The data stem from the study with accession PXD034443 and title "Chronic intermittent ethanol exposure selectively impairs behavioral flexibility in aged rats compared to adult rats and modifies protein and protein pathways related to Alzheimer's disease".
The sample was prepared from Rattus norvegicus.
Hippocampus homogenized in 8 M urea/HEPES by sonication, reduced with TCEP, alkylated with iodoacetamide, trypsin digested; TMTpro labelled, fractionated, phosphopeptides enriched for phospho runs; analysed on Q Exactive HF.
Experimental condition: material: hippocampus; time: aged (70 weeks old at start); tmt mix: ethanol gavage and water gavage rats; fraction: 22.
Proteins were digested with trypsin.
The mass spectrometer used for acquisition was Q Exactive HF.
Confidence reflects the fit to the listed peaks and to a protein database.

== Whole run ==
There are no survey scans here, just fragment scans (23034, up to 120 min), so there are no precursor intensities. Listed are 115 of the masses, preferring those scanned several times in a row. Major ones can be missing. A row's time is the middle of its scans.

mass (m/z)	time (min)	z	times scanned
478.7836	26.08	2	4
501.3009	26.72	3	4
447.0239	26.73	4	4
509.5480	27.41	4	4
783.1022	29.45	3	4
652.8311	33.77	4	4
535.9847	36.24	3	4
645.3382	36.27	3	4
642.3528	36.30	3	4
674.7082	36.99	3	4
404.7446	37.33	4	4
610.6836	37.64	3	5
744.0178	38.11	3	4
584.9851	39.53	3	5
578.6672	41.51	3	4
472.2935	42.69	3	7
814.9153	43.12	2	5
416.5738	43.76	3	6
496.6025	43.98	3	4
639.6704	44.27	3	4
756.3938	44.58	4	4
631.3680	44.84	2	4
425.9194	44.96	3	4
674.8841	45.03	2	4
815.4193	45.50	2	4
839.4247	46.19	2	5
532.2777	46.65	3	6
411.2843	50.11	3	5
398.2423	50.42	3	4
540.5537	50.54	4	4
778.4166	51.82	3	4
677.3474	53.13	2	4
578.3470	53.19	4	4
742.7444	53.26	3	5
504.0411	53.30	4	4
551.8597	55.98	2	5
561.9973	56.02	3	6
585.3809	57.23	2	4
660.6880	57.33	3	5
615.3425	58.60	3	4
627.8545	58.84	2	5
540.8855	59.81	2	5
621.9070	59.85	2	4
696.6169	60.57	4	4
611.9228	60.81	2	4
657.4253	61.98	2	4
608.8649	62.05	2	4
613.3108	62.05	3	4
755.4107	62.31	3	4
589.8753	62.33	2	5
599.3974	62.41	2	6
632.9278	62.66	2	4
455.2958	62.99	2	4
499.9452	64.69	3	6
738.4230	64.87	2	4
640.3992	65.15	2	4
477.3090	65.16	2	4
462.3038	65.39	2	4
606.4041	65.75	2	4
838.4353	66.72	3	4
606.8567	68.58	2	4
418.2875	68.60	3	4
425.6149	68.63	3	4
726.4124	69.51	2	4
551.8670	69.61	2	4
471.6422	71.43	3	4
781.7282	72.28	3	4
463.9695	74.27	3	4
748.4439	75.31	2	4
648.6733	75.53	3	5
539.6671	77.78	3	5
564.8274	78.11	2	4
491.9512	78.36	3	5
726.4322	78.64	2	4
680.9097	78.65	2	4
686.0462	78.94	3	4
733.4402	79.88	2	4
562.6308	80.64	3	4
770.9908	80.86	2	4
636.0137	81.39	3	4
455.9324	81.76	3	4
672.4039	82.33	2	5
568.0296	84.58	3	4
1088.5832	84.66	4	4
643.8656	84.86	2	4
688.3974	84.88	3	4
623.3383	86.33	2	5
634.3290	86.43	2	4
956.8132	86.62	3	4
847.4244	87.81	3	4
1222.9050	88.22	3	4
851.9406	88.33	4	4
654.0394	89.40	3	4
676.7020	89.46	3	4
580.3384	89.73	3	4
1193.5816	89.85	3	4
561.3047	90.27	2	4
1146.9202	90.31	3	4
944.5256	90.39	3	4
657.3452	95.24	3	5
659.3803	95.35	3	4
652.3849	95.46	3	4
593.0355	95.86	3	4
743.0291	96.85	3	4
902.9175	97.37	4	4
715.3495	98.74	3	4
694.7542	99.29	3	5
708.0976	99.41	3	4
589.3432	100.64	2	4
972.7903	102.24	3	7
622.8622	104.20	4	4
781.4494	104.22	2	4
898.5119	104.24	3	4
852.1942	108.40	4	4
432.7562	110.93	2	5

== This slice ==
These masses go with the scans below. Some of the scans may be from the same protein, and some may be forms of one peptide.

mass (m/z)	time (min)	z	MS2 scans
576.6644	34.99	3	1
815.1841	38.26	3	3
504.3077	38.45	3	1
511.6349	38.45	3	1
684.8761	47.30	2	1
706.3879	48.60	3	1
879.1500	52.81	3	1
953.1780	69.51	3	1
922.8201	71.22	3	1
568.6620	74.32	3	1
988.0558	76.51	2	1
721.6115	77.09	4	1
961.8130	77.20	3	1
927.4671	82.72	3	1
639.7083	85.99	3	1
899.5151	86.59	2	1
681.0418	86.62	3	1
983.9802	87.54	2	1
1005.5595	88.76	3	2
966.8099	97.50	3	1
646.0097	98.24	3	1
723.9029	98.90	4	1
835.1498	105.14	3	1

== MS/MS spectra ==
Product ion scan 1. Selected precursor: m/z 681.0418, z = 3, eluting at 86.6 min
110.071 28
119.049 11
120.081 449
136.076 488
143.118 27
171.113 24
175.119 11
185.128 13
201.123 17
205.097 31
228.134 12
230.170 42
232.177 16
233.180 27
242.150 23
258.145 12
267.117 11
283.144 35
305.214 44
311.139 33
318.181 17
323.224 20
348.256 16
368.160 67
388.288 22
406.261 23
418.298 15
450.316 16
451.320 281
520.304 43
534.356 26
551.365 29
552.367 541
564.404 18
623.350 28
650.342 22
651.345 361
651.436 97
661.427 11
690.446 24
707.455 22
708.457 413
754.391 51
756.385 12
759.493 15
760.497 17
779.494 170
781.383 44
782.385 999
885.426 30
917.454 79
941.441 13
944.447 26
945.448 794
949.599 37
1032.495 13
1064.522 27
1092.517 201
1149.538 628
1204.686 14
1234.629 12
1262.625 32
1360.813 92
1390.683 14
Ranked matches:
1. (tmtpro)-TGGMMYFGLAGVTK(tmtpro), 99%
Labelled peaks: imm(F) 120.081, imm(Y) 136.076, int(GL-CO) 143.118, int(GL) 171.113, int(LA) 185.128, int(VT) 201.123, int(FG) 205.097, int(AGV) 228.134, int(GLA) 242.150, int(GVT) 258.145, int(YF-CO) 283.144, cleaved tag 305.214, int(YF) 311.139, int(FGL) 318.181, int(YFG) 368.160, b1+ 406.261, y1+ 451.320, b3+ 520.304, y2-H2O+ 534.356, y2+ 552.367, a4+ 623.350, b4+ 651.345, y3+ 651.436, y4-H2O+ 690.446, y4+ 708.457, a5+ 754.391, y5+ 779.494, b5+ 782.385, a6+ 917.454, b6+ 945.448, y7+ 949.599, a7+ 1064.522, b7+ 1092.517, b8+ 1149.538, a9+ 1234.629, b9+ 1262.625, b11+ 1390.683

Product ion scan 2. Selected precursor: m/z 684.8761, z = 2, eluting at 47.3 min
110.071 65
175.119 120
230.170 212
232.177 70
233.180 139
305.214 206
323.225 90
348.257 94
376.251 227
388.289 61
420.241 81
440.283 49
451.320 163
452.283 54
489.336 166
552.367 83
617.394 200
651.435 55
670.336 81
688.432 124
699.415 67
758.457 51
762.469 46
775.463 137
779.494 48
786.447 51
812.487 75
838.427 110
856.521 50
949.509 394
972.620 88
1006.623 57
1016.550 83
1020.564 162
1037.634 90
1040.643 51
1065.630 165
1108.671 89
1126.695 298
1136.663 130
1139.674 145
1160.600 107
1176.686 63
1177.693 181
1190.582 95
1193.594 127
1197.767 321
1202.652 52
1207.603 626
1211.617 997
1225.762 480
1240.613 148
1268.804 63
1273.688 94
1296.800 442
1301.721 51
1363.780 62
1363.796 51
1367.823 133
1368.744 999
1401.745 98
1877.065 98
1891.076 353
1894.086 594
Ranked matches:
1. (tmtpro)-DYSPAVSGLR, 90%
Labelled peaks: y1+ 175.119, cleaved tag 305.214, b1+ 420.241, b3+ 670.336, y7+ 699.415, y8+ 786.447, b5+ 838.427, y9+ 949.509, parent+ 1368.744

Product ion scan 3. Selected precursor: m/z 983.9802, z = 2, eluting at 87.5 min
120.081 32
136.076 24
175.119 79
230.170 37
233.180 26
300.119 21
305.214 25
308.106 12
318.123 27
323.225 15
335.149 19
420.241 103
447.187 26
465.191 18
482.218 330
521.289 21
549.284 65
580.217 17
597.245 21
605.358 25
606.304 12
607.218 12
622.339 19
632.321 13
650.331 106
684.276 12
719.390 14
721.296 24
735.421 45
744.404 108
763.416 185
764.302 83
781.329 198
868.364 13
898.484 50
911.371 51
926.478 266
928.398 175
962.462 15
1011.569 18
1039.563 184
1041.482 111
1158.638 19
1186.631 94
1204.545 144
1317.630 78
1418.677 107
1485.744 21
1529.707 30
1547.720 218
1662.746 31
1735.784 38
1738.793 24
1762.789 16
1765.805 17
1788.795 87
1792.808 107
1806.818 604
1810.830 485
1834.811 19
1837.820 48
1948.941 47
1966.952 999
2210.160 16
Ranked matches:
1. (tmtpro)-DETLYIFPSDFC(cam)R, 99%
Labelled peaks: imm(F) 120.081, imm(Y) 136.076, y1+ 175.119, int(PSD) 300.119, cleaved tag 305.214, int(FC(cam)) 308.106, y2-NH3+ 318.123, y2+ 335.149, b1+ 420.241, int(FPSD) 447.187, y3-NH3+ 465.191, y3+ 482.218, a2+ 521.289, b2+ 549.284, y4-NH3+ 580.217, y4+ 597.245, int(PSDFC(cam)) 607.218, a3+ 622.339, b3-H2O+ 632.321, b3+ 650.331, y5+ 684.276, a4+ 735.421, b4+ 763.416, y6-NH3+ 764.302, y6+ 781.329, a5+ 898.484, y7-NH3+ 911.371, b5+ 926.478, y7+ 928.398, a6+ 1011.569, b6+ 1039.563, y8+ 1041.482, a7+ 1158.638, b7+ 1186.631, y9+ 1204.545, y10+ 1317.630, y11+ 1418.677, b10+ 1485.744, y12-H2O+ 1529.707, y12+ 1547.720, parent+ 1966.952

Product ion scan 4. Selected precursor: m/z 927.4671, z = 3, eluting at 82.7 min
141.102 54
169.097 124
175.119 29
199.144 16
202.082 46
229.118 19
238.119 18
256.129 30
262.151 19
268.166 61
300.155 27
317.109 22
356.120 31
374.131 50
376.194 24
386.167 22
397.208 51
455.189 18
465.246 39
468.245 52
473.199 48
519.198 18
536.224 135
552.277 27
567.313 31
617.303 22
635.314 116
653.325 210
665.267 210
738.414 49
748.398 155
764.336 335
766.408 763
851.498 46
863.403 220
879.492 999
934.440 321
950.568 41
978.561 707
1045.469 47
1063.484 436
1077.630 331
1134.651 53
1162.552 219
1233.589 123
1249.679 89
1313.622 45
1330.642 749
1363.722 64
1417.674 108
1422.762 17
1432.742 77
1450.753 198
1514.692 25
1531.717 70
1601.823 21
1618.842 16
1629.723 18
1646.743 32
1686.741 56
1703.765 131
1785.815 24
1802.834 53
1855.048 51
Ranked matches:
1. (tmtpro)-C(cam)STLLVVGDNSPAVEAVVEC(cam)NSR, 99%
Labelled peaks: int(PA-CO) 141.102, int(PA) 169.097, y1+ 175.119, int(VV) 199.144, int(NS) 202.082, int(VE) 229.118, int(SPA-H2O) 238.119, int(SPA) 256.129, y2+ 262.151, int(PAV) 268.166, int(AVE) 300.155, int(DNS) 317.109, int(GDNS) 374.131, y3+ 376.194, int(VGDN) 386.167, int(PAVE) 397.208, b1+ 465.246, int(PAVEA) 468.245, y4-NH3+ 519.198, y4+ 536.224, b2+ 552.277, int(PAVEAV) 567.313, y11++ 617.303, b3-H2O+ 635.314, b3+ 653.325, y5+ 665.267, a4+ 738.414, b4-H2O+ 748.398, y6+ 764.336, b4+ 766.408, a5+ 851.498, y7+ 863.403, b5+ 879.492, y8+ 934.440, a6+ 950.568, b6+ 978.561, y9-H2O+ 1045.469, y9+ 1063.484, b7+ 1077.630, b8+ 1134.651, y10+ 1162.552, y11+ 1233.589, b9+ 1249.679, y12-NH3+ 1313.622, y12+ 1330.642, b10+ 1363.722, y13+ 1417.674, a11+ 1422.762, b11-H2O+ 1432.742, b11+ 1450.753, y14-NH3+ 1514.692, y14+ 1531.717, b13-NH3+ 1601.823, b13+ 1618.842, y15-NH3+ 1629.723, y15+ 1646.743, y16-NH3+ 1686.741, y16+ 1703.765, y17-NH3+ 1785.815, y17+ 1802.834

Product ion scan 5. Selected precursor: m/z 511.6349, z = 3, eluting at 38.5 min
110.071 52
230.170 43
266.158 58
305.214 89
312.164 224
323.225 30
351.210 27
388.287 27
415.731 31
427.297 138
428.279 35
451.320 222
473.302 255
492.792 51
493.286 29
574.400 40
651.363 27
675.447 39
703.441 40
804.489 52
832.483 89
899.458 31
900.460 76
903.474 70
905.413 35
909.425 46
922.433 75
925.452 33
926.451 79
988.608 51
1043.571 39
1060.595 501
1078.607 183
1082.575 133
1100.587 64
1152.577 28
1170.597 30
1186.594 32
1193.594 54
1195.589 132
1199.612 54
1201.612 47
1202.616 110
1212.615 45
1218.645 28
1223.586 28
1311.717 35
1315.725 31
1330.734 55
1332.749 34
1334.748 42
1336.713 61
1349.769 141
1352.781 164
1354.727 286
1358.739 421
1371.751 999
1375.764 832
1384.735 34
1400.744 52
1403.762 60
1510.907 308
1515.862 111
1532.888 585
Ranked matches:
1. (tmtpro)-IREEIDK(tmtpro) + a sodium ion in place of a proton (+21.982 Da) (site open), 30%
Labelled peaks: cleaved tag 305.214, y3++ 351.210, y4++ 415.731, y1+ 451.320, b2+ 574.400, a3+ 675.447, b3+ 703.441, a4+ 804.489, b4+ 832.483, b6+ 1082.575, parent+ 1532.888

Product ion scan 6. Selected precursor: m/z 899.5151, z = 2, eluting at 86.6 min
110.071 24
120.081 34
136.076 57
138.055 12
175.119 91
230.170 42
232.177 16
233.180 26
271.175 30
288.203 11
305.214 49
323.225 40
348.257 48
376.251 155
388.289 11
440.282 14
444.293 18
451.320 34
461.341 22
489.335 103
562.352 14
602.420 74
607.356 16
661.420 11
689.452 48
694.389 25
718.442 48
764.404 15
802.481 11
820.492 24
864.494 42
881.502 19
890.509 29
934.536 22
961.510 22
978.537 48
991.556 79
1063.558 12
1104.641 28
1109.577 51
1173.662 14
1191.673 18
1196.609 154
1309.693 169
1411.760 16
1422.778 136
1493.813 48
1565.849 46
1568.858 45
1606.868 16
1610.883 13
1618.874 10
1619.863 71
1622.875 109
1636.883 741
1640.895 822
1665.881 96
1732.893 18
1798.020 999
Ranked matches:
1. (tmtpro)-AILSMNGLSYGVIR, 99%
Labelled peaks: imm(Y) 136.076, y1+ 175.119, y2-NH3+ 271.175, y2+ 288.203, cleaved tag 305.214, a1+ 348.257, b1+ 376.251, y4+ 444.293, a2+ 461.341, b2+ 489.335, b3+ 602.420, y5+ 607.356, b4+ 689.452, y6+ 694.389, b5-H2O+ 802.481, b5+ 820.492, y8+ 864.494, parent-H2O++ 890.509, b6+ 934.536, y9-NH3+ 961.510, y9+ 978.537, b7+ 991.556, b8+ 1104.641, y10+ 1109.577, b9-H2O+ 1173.662, b9+ 1191.673, y11+ 1196.609, y12+ 1309.693, b11+ 1411.760, y13+ 1422.778, parent+ 1798.020

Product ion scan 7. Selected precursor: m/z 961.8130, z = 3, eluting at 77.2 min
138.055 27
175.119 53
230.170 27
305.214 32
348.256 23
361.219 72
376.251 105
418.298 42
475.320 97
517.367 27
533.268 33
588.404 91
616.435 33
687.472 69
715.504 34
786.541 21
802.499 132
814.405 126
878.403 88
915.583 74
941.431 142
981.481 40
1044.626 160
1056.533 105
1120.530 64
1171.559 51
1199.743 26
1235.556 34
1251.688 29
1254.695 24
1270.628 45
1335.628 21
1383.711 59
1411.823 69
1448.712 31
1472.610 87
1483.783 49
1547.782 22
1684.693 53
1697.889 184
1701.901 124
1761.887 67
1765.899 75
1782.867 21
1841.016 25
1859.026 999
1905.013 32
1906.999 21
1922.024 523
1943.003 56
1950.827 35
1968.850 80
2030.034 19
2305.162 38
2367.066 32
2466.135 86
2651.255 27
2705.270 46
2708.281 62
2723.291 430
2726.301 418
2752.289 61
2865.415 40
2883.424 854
Ranked matches:
1. (tmtpro)-IVVVAEQRPDASEEDSFQWMSR, 99%
Labelled peaks: y1+ 175.119, cleaved tag 305.214, b1+ 418.298, b2+ 517.367, b3+ 616.435, b4+ 715.504, b5+ 786.541, b6+ 915.583, y7+ 941.431, b8+ 1199.743, b10+ 1411.823, y12+ 1472.610, y14+ 1684.693, b15+ 1943.003, y16-H2O+ 1950.827, y16+ 1968.850, b16+ 2030.034, b18+ 2305.162, y20+ 2367.066, y21+ 2466.135, parent+ 2883.424
Probably mixed in: (tmtpro)-AVLVDLEPGTM(ox)DSVR, 2+, precursor 961.51. Ions: y3+ 361.219, b2+ 475.320, b3+ 588.404, b4+ 687.472, b5+ 802.499, y8+ 878.403, b7+ 1044.626, y10+ 1120.530, y11+ 1235.556

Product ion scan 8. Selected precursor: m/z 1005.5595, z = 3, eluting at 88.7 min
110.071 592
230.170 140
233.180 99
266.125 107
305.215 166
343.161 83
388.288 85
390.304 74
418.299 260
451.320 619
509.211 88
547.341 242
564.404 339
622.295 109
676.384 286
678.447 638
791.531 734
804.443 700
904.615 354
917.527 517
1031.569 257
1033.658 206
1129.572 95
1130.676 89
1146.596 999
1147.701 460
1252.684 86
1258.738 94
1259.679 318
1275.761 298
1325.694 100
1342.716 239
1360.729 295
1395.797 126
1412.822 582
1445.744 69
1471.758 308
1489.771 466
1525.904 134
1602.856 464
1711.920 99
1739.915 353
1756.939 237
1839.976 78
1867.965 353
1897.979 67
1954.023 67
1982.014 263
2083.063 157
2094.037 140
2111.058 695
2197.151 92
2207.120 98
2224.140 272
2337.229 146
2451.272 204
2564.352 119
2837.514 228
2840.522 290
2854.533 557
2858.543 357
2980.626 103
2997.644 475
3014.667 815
Ranked matches:
1. (tmtpro)-LEEQLNDLTELHQNEILNLK(tmtpro), 99%
Labelled peaks: imm(H) 110.071, int(HQ) 266.125, cleaved tag 305.215, int(LND) 343.161, a1+ 390.304, b1+ 418.299, y1+ 451.320, int(HQNE) 509.211, b2+ 547.341, y2+ 564.404, b3+ 676.384, y3+ 678.447, y4+ 791.531, b4+ 804.443, y5+ 904.615, b5+ 917.527, b6+ 1031.569, y6+ 1033.658, b7-NH3+ 1129.572, y7-NH3+ 1130.676, b7+ 1146.596, y7+ 1147.701, y8-NH3+ 1258.738, b8+ 1259.679, y8+ 1275.761, b9-H2O+ 1342.716, b9+ 1360.729, y9-NH3+ 1395.797, y9+ 1412.822, b10-H2O+ 1471.758, b10+ 1489.771, y10+ 1525.904, b11+ 1602.856, a12+ 1711.920, b12+ 1739.915, a13+ 1839.976, b13+ 1867.965, a14+ 1954.023, b14+ 1982.014, a15+ 2083.063, b15-NH3+ 2094.037, b15+ 2111.058, b16-NH3+ 2207.120, b16+ 2224.140, b17+ 2337.229, b18+ 2451.272, b19+ 2564.352, parent+ 3014.667

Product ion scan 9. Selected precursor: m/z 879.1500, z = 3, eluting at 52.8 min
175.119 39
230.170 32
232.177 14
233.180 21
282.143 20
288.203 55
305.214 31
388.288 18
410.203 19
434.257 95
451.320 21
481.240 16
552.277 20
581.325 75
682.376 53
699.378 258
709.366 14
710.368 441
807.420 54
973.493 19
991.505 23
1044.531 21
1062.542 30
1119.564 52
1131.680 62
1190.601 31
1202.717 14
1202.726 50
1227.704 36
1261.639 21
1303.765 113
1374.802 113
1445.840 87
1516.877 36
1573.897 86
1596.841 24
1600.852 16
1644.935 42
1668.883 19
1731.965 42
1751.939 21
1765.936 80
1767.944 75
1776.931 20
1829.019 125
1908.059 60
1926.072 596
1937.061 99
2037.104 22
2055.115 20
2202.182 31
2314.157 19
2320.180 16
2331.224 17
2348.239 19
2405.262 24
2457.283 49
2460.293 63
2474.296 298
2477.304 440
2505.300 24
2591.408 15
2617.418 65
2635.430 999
Ranked matches:
1. (tmtpro)-EFEPPSAGAAATAK(tmtpro)PGQEIR, 99%
Labelled peaks: y1+ 175.119, int(PPS) 282.143, y2+ 288.203, cleaved tag 305.214, int(PPSAG) 410.203, b1+ 434.257, int(PPSAGA) 481.240, b2+ 581.325, a3+ 682.376, y6+ 699.378, b3+ 710.368, b4+ 807.420, b6-H2O+ 973.493, b6+ 991.505, b7-H2O+ 1044.531, b7+ 1062.542, b8+ 1119.564, y7+ 1131.680, b9+ 1190.601, y8+ 1202.717, b10+ 1261.639, y9+ 1303.765, y10+ 1374.802, y11+ 1445.840, y12+ 1516.877, y13+ 1573.897, y14+ 1644.935, y15+ 1731.965, y16+ 1829.019, y17-H2O+ 1908.059, y17+ 1926.072, b14+ 1937.061, y18-H2O+ 2037.104, y18+ 2055.115, y19+ 2202.182, b18-NH3+ 2331.224, b18+ 2348.239, parent+ 2635.430

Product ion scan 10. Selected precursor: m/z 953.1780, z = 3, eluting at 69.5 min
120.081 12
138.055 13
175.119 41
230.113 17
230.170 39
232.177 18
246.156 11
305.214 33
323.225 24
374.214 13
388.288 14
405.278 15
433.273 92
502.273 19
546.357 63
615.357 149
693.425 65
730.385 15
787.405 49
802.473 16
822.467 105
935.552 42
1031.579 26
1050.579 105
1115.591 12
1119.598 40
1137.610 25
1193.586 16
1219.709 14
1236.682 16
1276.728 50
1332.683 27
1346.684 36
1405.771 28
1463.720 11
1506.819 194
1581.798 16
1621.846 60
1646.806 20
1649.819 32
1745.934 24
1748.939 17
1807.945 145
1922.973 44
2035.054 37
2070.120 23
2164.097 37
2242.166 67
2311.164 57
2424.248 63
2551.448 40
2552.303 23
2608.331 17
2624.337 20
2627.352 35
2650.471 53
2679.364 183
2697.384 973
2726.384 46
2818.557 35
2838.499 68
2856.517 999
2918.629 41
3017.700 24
Ranked matches:
1. (tmtpro)-QLFEIDSVDTEGK(tmtpro)GDIQQAR, 99%
Labelled peaks: imm(F) 120.081, y1+ 175.119, y2+ 246.156, cleaved tag 305.214, y3+ 374.214, a1+ 405.278, b1+ 433.273, y4+ 502.273, b2+ 546.357, y5+ 615.357, b3+ 693.425, y6+ 730.385, y7+ 787.405, b4+ 822.467, b5+ 935.552, b6+ 1050.579, b7-H2O+ 1119.598, b7+ 1137.610, y8+ 1219.709, b8+ 1236.682, y9+ 1276.728, y10+ 1405.771, y11+ 1506.819, b11+ 1581.798, y12+ 1621.846, y14+ 1807.945, y15+ 1922.973

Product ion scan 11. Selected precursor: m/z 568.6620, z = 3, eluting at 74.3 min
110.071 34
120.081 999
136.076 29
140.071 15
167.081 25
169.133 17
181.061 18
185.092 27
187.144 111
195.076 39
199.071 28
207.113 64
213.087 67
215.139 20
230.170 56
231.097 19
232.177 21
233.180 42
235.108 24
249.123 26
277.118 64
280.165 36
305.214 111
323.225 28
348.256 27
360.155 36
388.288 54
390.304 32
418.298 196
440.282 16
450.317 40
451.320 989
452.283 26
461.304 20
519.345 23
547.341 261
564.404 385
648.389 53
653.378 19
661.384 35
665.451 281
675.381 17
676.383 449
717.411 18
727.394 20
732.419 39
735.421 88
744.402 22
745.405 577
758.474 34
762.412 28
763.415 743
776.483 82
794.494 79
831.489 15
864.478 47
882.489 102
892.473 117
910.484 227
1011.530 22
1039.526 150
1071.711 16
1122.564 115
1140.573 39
Ranked matches:
1. (tmtpro)-LEESFETLK(tmtpro), 99%
Labelled peaks: imm(F) 120.081, int(TL-CO) 187.144, int(SF-CO) 207.113, int(ET-H2O) 213.087, int(TL) 215.139, int(ET) 231.097, int(SF) 235.108, int(FE-CO) 249.123, int(FE) 277.118, cleaved tag 305.214, a1+ 390.304, b1+ 418.298, y1+ 451.320, a2+ 519.345, b2+ 547.341, y2+ 564.404, a3+ 648.389, y3+ 665.451, b3+ 676.383, a4+ 735.421, b4-H2O+ 745.405, b4+ 763.415, y4-H2O+ 776.483, y4+ 794.494, a5+ 882.489, b5-H2O+ 892.473, b5+ 910.484, a6+ 1011.530, b6+ 1039.526, b7-H2O+ 1122.564, b7+ 1140.573

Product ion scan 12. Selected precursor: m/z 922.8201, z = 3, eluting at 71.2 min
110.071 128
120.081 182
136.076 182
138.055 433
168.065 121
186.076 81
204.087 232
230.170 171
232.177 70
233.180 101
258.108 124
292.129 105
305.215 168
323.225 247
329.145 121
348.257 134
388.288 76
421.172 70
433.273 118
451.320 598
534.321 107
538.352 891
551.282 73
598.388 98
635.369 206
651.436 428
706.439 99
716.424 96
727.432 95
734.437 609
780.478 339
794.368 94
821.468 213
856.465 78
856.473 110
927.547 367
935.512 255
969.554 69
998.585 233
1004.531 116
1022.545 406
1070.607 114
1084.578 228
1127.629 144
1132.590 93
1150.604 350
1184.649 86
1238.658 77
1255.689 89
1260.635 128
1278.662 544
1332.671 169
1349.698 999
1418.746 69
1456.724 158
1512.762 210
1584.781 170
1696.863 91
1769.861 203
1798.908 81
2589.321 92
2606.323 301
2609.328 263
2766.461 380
Ranked matches: unknown

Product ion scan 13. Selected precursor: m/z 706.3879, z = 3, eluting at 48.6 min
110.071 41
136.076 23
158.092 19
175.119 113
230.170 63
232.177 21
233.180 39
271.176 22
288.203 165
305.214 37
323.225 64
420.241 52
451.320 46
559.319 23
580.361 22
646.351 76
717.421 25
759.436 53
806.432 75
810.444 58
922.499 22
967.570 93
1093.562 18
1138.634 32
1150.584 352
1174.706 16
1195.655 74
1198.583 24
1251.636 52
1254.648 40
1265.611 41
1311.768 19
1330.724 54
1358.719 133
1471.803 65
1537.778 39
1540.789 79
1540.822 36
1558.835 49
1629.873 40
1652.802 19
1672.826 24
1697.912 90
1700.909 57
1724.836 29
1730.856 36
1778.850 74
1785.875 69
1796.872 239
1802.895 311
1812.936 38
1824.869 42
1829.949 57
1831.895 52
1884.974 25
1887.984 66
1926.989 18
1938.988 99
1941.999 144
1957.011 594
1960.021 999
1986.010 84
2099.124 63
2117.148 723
Ranked matches:
1. (tmtpro)-DK(tmtpro)DGNGYISAAELR, 99%
Labelled peaks: imm(Y) 136.076, y1-NH3+ 158.092, y1+ 175.119, y2-NH3+ 271.176, y2+ 288.203, cleaved tag 305.214, b1+ 420.241, y5+ 559.319, y6+ 646.351, y7+ 759.436, b10-H2O++ 806.432, y8+ 922.499, b3+ 967.570, y10+ 1093.562, b5+ 1138.634, y11+ 1150.584, b6+ 1195.655, y12+ 1265.611, a7+ 1330.724, b7+ 1358.719, b8+ 1471.803, b9-H2O+ 1540.822, b9+ 1558.835, b10+ 1629.873, y13+ 1697.912, b11+ 1700.909, b12-NH3+ 1812.936, b12+ 1829.949, parent+ 2117.148

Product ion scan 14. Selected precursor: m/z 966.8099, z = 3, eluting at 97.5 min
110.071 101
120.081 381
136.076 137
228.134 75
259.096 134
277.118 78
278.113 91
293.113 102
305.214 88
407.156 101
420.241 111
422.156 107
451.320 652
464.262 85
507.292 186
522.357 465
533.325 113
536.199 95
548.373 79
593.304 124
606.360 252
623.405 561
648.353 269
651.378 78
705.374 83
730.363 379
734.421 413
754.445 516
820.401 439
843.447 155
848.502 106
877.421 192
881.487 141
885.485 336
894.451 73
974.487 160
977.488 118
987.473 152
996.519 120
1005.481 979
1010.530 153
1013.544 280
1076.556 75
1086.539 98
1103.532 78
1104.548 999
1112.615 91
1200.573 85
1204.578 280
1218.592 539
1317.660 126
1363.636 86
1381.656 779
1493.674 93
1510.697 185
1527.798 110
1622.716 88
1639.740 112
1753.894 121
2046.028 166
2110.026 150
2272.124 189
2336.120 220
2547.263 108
Ranked matches:
1. (tmtpro)-DIDGDGQVNYEEFVQMMTAK(tmtpro), 99%
Labelled peaks: imm(F) 120.081, imm(Y) 136.076, int(QV) 228.134, int(EF) 277.118, int(NY) 278.113, int(YE) 293.113, cleaved tag 305.214, int(NYE) 407.156, b1+ 420.241, int(YEE) 422.156, y1+ 451.320, y2+ 522.357, b2+ 533.325, int(NYEE) 536.199, y3+ 623.405, b3+ 648.353, b4+ 705.374, y4+ 754.445, b5+ 820.401, b6+ 877.421, y5+ 885.485, a7+ 977.488, b7-H2O+ 987.473, y6-NH3+ 996.519, b7+ 1005.481, y6+ 1013.544, a8+ 1076.556, b8-H2O+ 1086.539, b8+ 1104.548, y7+ 1112.615, b9-H2O+ 1200.573, b9+ 1218.592, b10-H2O+ 1363.636, b10+ 1381.656, b11-NH3+ 1493.674, b11+ 1510.697, b12-NH3+ 1622.716, b12+ 1639.740

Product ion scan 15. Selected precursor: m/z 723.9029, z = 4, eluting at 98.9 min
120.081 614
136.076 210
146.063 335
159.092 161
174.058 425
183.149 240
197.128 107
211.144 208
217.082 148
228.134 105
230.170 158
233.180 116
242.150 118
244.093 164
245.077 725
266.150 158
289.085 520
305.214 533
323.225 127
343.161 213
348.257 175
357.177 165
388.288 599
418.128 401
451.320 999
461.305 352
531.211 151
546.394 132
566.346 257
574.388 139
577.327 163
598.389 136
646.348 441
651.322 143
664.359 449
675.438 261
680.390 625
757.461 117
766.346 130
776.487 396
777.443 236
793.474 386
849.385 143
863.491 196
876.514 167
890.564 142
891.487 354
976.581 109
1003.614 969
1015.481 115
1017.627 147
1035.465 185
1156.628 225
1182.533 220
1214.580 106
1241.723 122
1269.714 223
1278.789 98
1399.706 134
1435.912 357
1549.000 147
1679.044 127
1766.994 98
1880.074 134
Ranked matches:
1. (ac)-MDELQDVQLTEIK(tmtpro)PLLNDK(tmtpro), 99%
Labelled peaks: a1+ 146.063, b1+ 174.058, b2+ 289.085, cleaved tag 305.214, int(QDV) 343.161, int(LQD) 357.177, b3+ 418.128, y1+ 451.320, b4+ 531.211, y2+ 566.346, int(EIK(tmtpro)) 675.438, y3+ 680.390, int(TEIK(tmtpro)) 776.487, y4+ 793.474, y6+ 1003.614, y7+ 1435.912, y8+ 1549.000

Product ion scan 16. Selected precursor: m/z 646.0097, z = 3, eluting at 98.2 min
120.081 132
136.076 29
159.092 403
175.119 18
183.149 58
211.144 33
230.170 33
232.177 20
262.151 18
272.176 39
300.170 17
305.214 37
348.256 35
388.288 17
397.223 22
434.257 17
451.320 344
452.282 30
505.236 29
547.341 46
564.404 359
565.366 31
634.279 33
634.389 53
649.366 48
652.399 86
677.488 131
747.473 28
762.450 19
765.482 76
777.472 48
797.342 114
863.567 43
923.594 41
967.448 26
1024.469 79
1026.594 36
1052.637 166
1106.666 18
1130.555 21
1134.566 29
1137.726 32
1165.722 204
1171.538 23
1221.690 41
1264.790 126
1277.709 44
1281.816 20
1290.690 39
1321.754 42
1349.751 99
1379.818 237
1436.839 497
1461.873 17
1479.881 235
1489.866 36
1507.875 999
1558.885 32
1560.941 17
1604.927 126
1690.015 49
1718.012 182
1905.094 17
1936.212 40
Ranked matches:
1. (tmtpro)-FLSLFGGIYENESR, 90%
Labelled peaks: imm(F) 120.081, imm(Y) 136.076, y1+ 175.119, y2+ 262.151, cleaved tag 305.214, b1+ 452.282, y4+ 505.236, b2+ 565.366, y5+ 634.279, b3-H2O+ 634.389, b3+ 652.399, b4-H2O+ 747.473, b4+ 765.482, y6+ 797.342, y8+ 967.448, y9+ 1024.469, b7+ 1026.594, y10+ 1171.538

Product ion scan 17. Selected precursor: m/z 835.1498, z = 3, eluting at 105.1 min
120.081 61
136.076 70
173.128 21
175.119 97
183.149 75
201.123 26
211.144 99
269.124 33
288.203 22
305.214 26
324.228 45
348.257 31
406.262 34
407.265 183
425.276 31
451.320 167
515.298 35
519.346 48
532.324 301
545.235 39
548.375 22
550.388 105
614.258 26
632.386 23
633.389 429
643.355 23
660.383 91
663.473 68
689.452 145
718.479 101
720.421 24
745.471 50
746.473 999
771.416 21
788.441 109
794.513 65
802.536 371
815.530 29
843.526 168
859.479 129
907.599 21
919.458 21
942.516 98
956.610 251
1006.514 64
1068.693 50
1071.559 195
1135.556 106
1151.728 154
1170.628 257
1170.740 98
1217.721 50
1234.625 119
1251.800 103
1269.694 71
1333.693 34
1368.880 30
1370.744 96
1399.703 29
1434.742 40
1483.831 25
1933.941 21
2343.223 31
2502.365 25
Ranked matches:
1. (tmtpro)-TINIPLLTVVEM(ox)AQQPFLR, 99%
Labelled peaks: imm(F) 120.081, int(TV-CO) 173.128, y1+ 175.119, int(IP-CO) 183.149, int(TV) 201.123, int(IP) 211.144, y2+ 288.203, cleaved tag 305.214, int(IPL) 324.228, b1+ 406.262, int(PLLT) 425.276, y4-NH3+ 515.298, b2+ 519.346, y4+ 532.324, b3+ 633.389, y5-NH3+ 643.355, y5+ 660.383, a4+ 718.479, b4+ 746.473, y6-NH3+ 771.416, y6+ 788.441, a5+ 815.530, b5+ 843.526, y7+ 859.479, y8-CH4SO+ 942.516, b6+ 956.610, y8+ 1006.514, y9-CH4SO+ 1071.559, y9+ 1135.556, y10-CH4SO+ 1170.628, b8+ 1170.740, y10+ 1234.625, b9-H2O+ 1251.800, y11-CH4SO+ 1269.694, y11+ 1333.693, b10+ 1368.880, y12-CH4SO+ 1370.744, y12+ 1434.742, y13-CH4SO+ 1483.831

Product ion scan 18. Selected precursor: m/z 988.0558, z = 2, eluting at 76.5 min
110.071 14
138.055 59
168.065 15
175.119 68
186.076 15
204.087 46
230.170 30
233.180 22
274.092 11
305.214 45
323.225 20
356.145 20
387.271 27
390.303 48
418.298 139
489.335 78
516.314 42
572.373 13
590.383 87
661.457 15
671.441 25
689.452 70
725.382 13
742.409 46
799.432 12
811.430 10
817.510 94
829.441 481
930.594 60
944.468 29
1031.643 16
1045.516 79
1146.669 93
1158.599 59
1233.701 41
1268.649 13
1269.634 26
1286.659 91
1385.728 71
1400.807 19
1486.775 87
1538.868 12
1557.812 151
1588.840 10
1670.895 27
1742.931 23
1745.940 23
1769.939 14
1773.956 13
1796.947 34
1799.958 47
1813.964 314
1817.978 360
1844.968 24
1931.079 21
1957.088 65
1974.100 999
Ranked matches:
1. (tmtpro)-LATVQITDSPEEIVR, 99%
Labelled peaks: y1+ 175.119, cleaved tag 305.214, int(PEE) 356.145, y3+ 387.271, a1+ 390.303, b1+ 418.298, b2+ 489.335, y4+ 516.314, b3-H2O+ 572.373, b3+ 590.383, a4+ 661.457, b4-H2O+ 671.441, b4+ 689.452, y6-NH3+ 725.382, y6+ 742.409, y7-H2O+ 811.430, b5+ 817.510, y7+ 829.441, b6+ 930.594, y8+ 944.468, b7+ 1031.643, y9+ 1045.516, b8+ 1146.669, y10+ 1158.599, b9+ 1233.701, y11-H2O+ 1268.649, y11-NH3+ 1269.634, y11+ 1286.659, y12+ 1385.728, y13+ 1486.775, y14+ 1557.812, b12+ 1588.840

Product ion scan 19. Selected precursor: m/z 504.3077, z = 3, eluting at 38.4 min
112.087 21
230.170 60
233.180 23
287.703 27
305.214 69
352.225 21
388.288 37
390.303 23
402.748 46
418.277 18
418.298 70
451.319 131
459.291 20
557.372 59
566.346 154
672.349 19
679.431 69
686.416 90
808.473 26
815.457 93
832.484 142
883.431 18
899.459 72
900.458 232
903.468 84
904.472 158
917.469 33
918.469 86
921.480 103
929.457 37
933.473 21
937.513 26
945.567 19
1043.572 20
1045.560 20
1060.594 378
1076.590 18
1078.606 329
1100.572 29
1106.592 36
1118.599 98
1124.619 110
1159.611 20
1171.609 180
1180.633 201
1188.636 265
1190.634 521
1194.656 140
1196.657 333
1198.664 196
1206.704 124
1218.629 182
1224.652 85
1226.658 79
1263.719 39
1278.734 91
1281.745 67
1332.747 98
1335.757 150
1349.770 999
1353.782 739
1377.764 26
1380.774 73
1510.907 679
Ranked matches:
1. (tmtpro)-IREEIDK(tmtpro), 99%
Labelled peaks: imm(R-NH3) 112.087, b2++ 287.703, cleaved tag 305.214, b3++ 352.225, a1+ 390.303, b1+ 418.298, y1+ 451.319, b2-NH3+ 557.372, y2+ 566.346, y3+ 679.431, b3-NH3+ 686.416, y4+ 808.473, b4-NH3+ 815.457, b4+ 832.484, y5+ 937.513, b5+ 945.567, b6-NH3+ 1043.572, b6+ 1060.594, y6-NH3+ 1076.590, parent+ 1510.907

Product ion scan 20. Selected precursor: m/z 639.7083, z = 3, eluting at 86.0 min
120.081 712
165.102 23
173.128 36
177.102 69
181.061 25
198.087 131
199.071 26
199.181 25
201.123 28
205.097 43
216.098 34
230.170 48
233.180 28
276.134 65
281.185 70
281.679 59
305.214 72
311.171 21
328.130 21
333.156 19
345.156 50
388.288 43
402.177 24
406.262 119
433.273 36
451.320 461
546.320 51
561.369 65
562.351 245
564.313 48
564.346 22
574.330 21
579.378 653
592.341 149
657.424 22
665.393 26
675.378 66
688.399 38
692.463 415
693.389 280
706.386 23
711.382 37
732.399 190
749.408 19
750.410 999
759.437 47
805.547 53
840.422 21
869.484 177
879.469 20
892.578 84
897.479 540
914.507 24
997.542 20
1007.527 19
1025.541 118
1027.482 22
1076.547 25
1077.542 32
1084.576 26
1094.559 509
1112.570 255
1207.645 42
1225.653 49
Ranked matches:
1. (tmtpro)-TWTGFQSLIQK(tmtpro), 99%
Labelled peaks: imm(F) 120.081, int(SL-CO) 173.128, int(GF-CO) 177.102, int(QS-H2O) 198.087, int(SL) 201.123, int(GF) 205.097, int(QS) 216.098, int(FQ) 276.134, y2-NH3++ 281.679, cleaved tag 305.214, int(GFQ) 333.156, int(WTG) 345.156, b1+ 406.262, y1+ 451.320, y2-H2O+ 561.369, y2-NH3+ 562.351, a2+ 564.346, b2-H2O+ 574.330, y2+ 579.378, b2+ 592.341, a3+ 665.393, b3-H2O+ 675.378, y3+ 692.463, b3+ 693.389, b4-H2O+ 732.399, b4+ 750.410, y4+ 805.547, a5+ 869.484, b5-H2O+ 879.469, y5+ 892.578, b5+ 897.479, a6+ 997.542, b6-H2O+ 1007.527, b6+ 1025.541, a7+ 1084.576, b7-H2O+ 1094.559, b7+ 1112.570, b8-H2O+ 1207.645, b8+ 1225.653

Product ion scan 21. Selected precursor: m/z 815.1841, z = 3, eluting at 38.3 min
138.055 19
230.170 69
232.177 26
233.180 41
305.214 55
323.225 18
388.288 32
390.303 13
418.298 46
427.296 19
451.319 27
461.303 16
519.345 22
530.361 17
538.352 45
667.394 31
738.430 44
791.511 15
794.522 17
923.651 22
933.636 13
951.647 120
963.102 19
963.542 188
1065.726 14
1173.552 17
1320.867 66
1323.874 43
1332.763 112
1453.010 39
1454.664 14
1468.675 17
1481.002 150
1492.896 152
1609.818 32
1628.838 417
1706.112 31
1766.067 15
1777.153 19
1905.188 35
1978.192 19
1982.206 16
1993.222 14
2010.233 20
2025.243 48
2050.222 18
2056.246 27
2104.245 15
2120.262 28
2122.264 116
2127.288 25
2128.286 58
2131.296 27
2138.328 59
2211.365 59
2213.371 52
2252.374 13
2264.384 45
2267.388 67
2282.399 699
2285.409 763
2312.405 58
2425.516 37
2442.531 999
Ranked matches:
1. (tmtpro)-LTK(tmtpro)PK(tmtpro)PQAESK(tmtpro), 99%
Labelled peaks: cleaved tag 305.214, a1+ 390.303, b1+ 418.298, y1+ 451.319, b2+ 519.345, y2+ 538.352, y3+ 667.394, y4+ 738.430, a3+ 923.651, b3-H2O+ 933.636, b3+ 951.647, y9++ 963.102, y6+ 963.542, a5+ 1453.010, b5+ 1481.002, y8+ 1492.896, b7+ 1706.112, b8+ 1777.153, b10+ 1993.222

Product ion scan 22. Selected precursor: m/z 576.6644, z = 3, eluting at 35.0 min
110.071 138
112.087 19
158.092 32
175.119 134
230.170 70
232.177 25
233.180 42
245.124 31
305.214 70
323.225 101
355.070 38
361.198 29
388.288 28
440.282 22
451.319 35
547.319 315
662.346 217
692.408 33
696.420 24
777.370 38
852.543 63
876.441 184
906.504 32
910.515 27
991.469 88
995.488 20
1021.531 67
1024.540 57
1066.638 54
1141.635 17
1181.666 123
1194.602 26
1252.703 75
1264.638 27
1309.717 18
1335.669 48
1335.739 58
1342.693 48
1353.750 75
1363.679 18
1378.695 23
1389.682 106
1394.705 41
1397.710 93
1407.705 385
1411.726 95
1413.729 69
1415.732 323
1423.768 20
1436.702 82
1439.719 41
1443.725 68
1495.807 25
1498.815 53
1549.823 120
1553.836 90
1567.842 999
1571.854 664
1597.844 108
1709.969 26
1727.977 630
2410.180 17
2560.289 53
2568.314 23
Ranked matches:
1. (tmtpro)-K(tmtpro)DVDDATLSR, 99%
Labelled peaks: imm(R-NH3) 112.087, y1-NH3+ 158.092, y1+ 175.119, y2-NH3+ 245.124, cleaved tag 305.214, y5+ 547.319, y6+ 662.346, y7+ 777.370, b2+ 852.543, y8+ 876.441, y9+ 991.469, b4+ 1066.638, b5+ 1181.666, b6+ 1252.703, b7-H2O+ 1335.739, b7+ 1353.750, parent+ 1727.977

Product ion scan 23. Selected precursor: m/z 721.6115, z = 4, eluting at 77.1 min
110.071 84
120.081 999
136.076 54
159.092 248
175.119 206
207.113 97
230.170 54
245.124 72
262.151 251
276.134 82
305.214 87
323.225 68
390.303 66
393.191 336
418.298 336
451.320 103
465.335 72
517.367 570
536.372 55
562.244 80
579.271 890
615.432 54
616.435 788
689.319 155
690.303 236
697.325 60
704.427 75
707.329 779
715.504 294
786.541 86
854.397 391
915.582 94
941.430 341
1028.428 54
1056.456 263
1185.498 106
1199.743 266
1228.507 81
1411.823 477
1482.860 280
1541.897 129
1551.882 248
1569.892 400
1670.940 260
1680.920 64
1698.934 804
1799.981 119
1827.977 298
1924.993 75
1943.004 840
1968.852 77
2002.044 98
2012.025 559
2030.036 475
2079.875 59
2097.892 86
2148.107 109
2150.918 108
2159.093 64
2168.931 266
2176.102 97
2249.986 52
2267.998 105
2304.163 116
The same neutral mass as scan 7, in a different charge state and at about the same time. Recurring here: that scan's b6+, b8+, b10+, b15+, b16+, y1+, y7+ and y16+.
Ranked matches:
1. (tmtpro)-IVVVAEQRPDASEEDSFQWMSR, 99%
Labelled peaks: imm(F) 120.081, imm(W) 159.092, y1+ 175.119, y2-NH3+ 245.124, y2+ 262.151, int(FQ) 276.134, cleaved tag 305.214, a1+ 390.303, y3+ 393.191, b1+ 418.298, b2+ 517.367, y4-NH3+ 562.244, y4+ 579.271, b3+ 616.435, y5-H2O+ 689.319, y5-NH3+ 690.303, y5+ 707.329, b4+ 715.504, b5+ 786.541, y6+ 854.397, b6+ 915.582, y7+ 941.430, y8+ 1056.456, y9+ 1185.498, b8+ 1199.743, b10+ 1411.823, b11+ 1482.860, a12+ 1541.897, b12-H2O+ 1551.882, b12+ 1569.892, a13+ 1670.940, b13-H2O+ 1680.920, b13+ 1698.934, a14+ 1799.981, b14+ 1827.977, b15-H2O+ 1924.993, b15+ 1943.004, y16+ 1968.852, a16+ 2002.044, b16-H2O+ 2012.025, b16+ 2030.036, y17-H2O+ 2079.875, y17+ 2097.892, y18-H2O+ 2150.918, b17-H2O+ 2159.093, y18+ 2168.931, y19-H2O+ 2249.986, y19+ 2267.998

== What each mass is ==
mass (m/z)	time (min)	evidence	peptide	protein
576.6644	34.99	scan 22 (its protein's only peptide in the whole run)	(tmtpro)-K(tmtpro)DVDDATLSR	Prph (rests on one peptide)
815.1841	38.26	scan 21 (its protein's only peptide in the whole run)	(tmtpro)-LTK(tmtpro)PK(tmtpro)PQAESK(tmtpro)	Ptn (rests on one peptide)
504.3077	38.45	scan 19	(tmtpro)-IREEIDK(tmtpro)	Septin5
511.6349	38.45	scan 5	(tmtpro)-IREEIDK(tmtpro) with a sodium ion in place of a proton (+21.982 Da) (unlocalised) (only a guess)	Septin5, if the peptide is right
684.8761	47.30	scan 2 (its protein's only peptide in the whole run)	(tmtpro)-DYSPAVSGLR	Mast1 (rests on one peptide)
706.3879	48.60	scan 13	(tmtpro)-DK(tmtpro)DGNGYISAAELR	Calm1
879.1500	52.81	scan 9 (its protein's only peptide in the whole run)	(tmtpro)-EFEPPSAGAAATAK(tmtpro)PGQEIR	Lnpk (rests on one peptide)
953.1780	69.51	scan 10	(tmtpro)-QLFEIDSVDTEGK(tmtpro)GDIQQAR	Bag5
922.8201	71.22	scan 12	not assigned	-
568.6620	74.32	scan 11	(tmtpro)-LEESFETLK(tmtpro)	Tmcc1
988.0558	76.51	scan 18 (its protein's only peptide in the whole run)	(tmtpro)-LATVQITDSPEEIVR	Wars2 (rests on one peptide)
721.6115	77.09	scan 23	(tmtpro)-IVVVAEQRPDASEEDSFQWMSR	Dip2b
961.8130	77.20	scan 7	(tmtpro)-IVVVAEQRPDASEEDSFQWMSR	Dip2b
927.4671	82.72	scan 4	(tmtpro)-C(cam)STLLVVGDNSPAVEAVVEC(cam)NSR	Ndrg3
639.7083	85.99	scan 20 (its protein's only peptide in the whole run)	(tmtpro)-TWTGFQSLIQK(tmtpro)	Mtmr12 (rests on one peptide)
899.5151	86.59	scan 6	(tmtpro)-AILSMNGLSYGVIR	Dip2b
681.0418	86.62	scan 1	(tmtpro)-TGGMMYFGLAGVTK(tmtpro)	Dip2b
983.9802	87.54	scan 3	(tmtpro)-DETLYIFPSDFC(cam)R	Scarb2
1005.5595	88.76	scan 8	(tmtpro)-LEEQLNDLTELHQNEILNLK(tmtpro)	Tmcc1
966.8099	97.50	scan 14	(tmtpro)-DIDGDGQVNYEEFVQMMTAK(tmtpro)	Calm1
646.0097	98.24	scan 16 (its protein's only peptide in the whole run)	(tmtpro)-FLSLFGGIYENESR	Clcn2 (rests on one peptide)
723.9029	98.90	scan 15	(ac)-MDELQDVQLTEIK(tmtpro)PLLNDK(tmtpro)	Ndrg3
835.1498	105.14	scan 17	(tmtpro)-TINIPLLTVVEM(ox)AQQPFLR	Scarb2

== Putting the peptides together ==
- Scans 1, 6, 7 and 23: 3 peptides of Disco-interacting protein 2 homolog B (Dip2b, A0ABK0M0J6). These scans cover residues 692-705, 755-768 and 901-922 of its 1618 residues.
- Scans 3 and 17: 2 peptides of Lysosome membrane protein 2 (Scarb2, P27615). These scans cover residues 135-153 and 263-275 of its 478 residues.
- Scans 4 and 15: 2 peptides of Protein NDRG3 (Ndrg3, Q6AYR2). These scans cover residues 1-19 and 254-276 of its 375 residues.
- Scans 8 and 11: 2 peptides of Transmembrane and coiled-coil domain family 1 (Tmcc1, D3ZH14). These scans cover residues 516-524 and 548-567 of its 693 residues.
- Scans 13 and 14: 2 peptides of Calmodulin-1 (Calm1, P0DP29). These scans cover residues 94-107 and 130-149 of its 149 residues.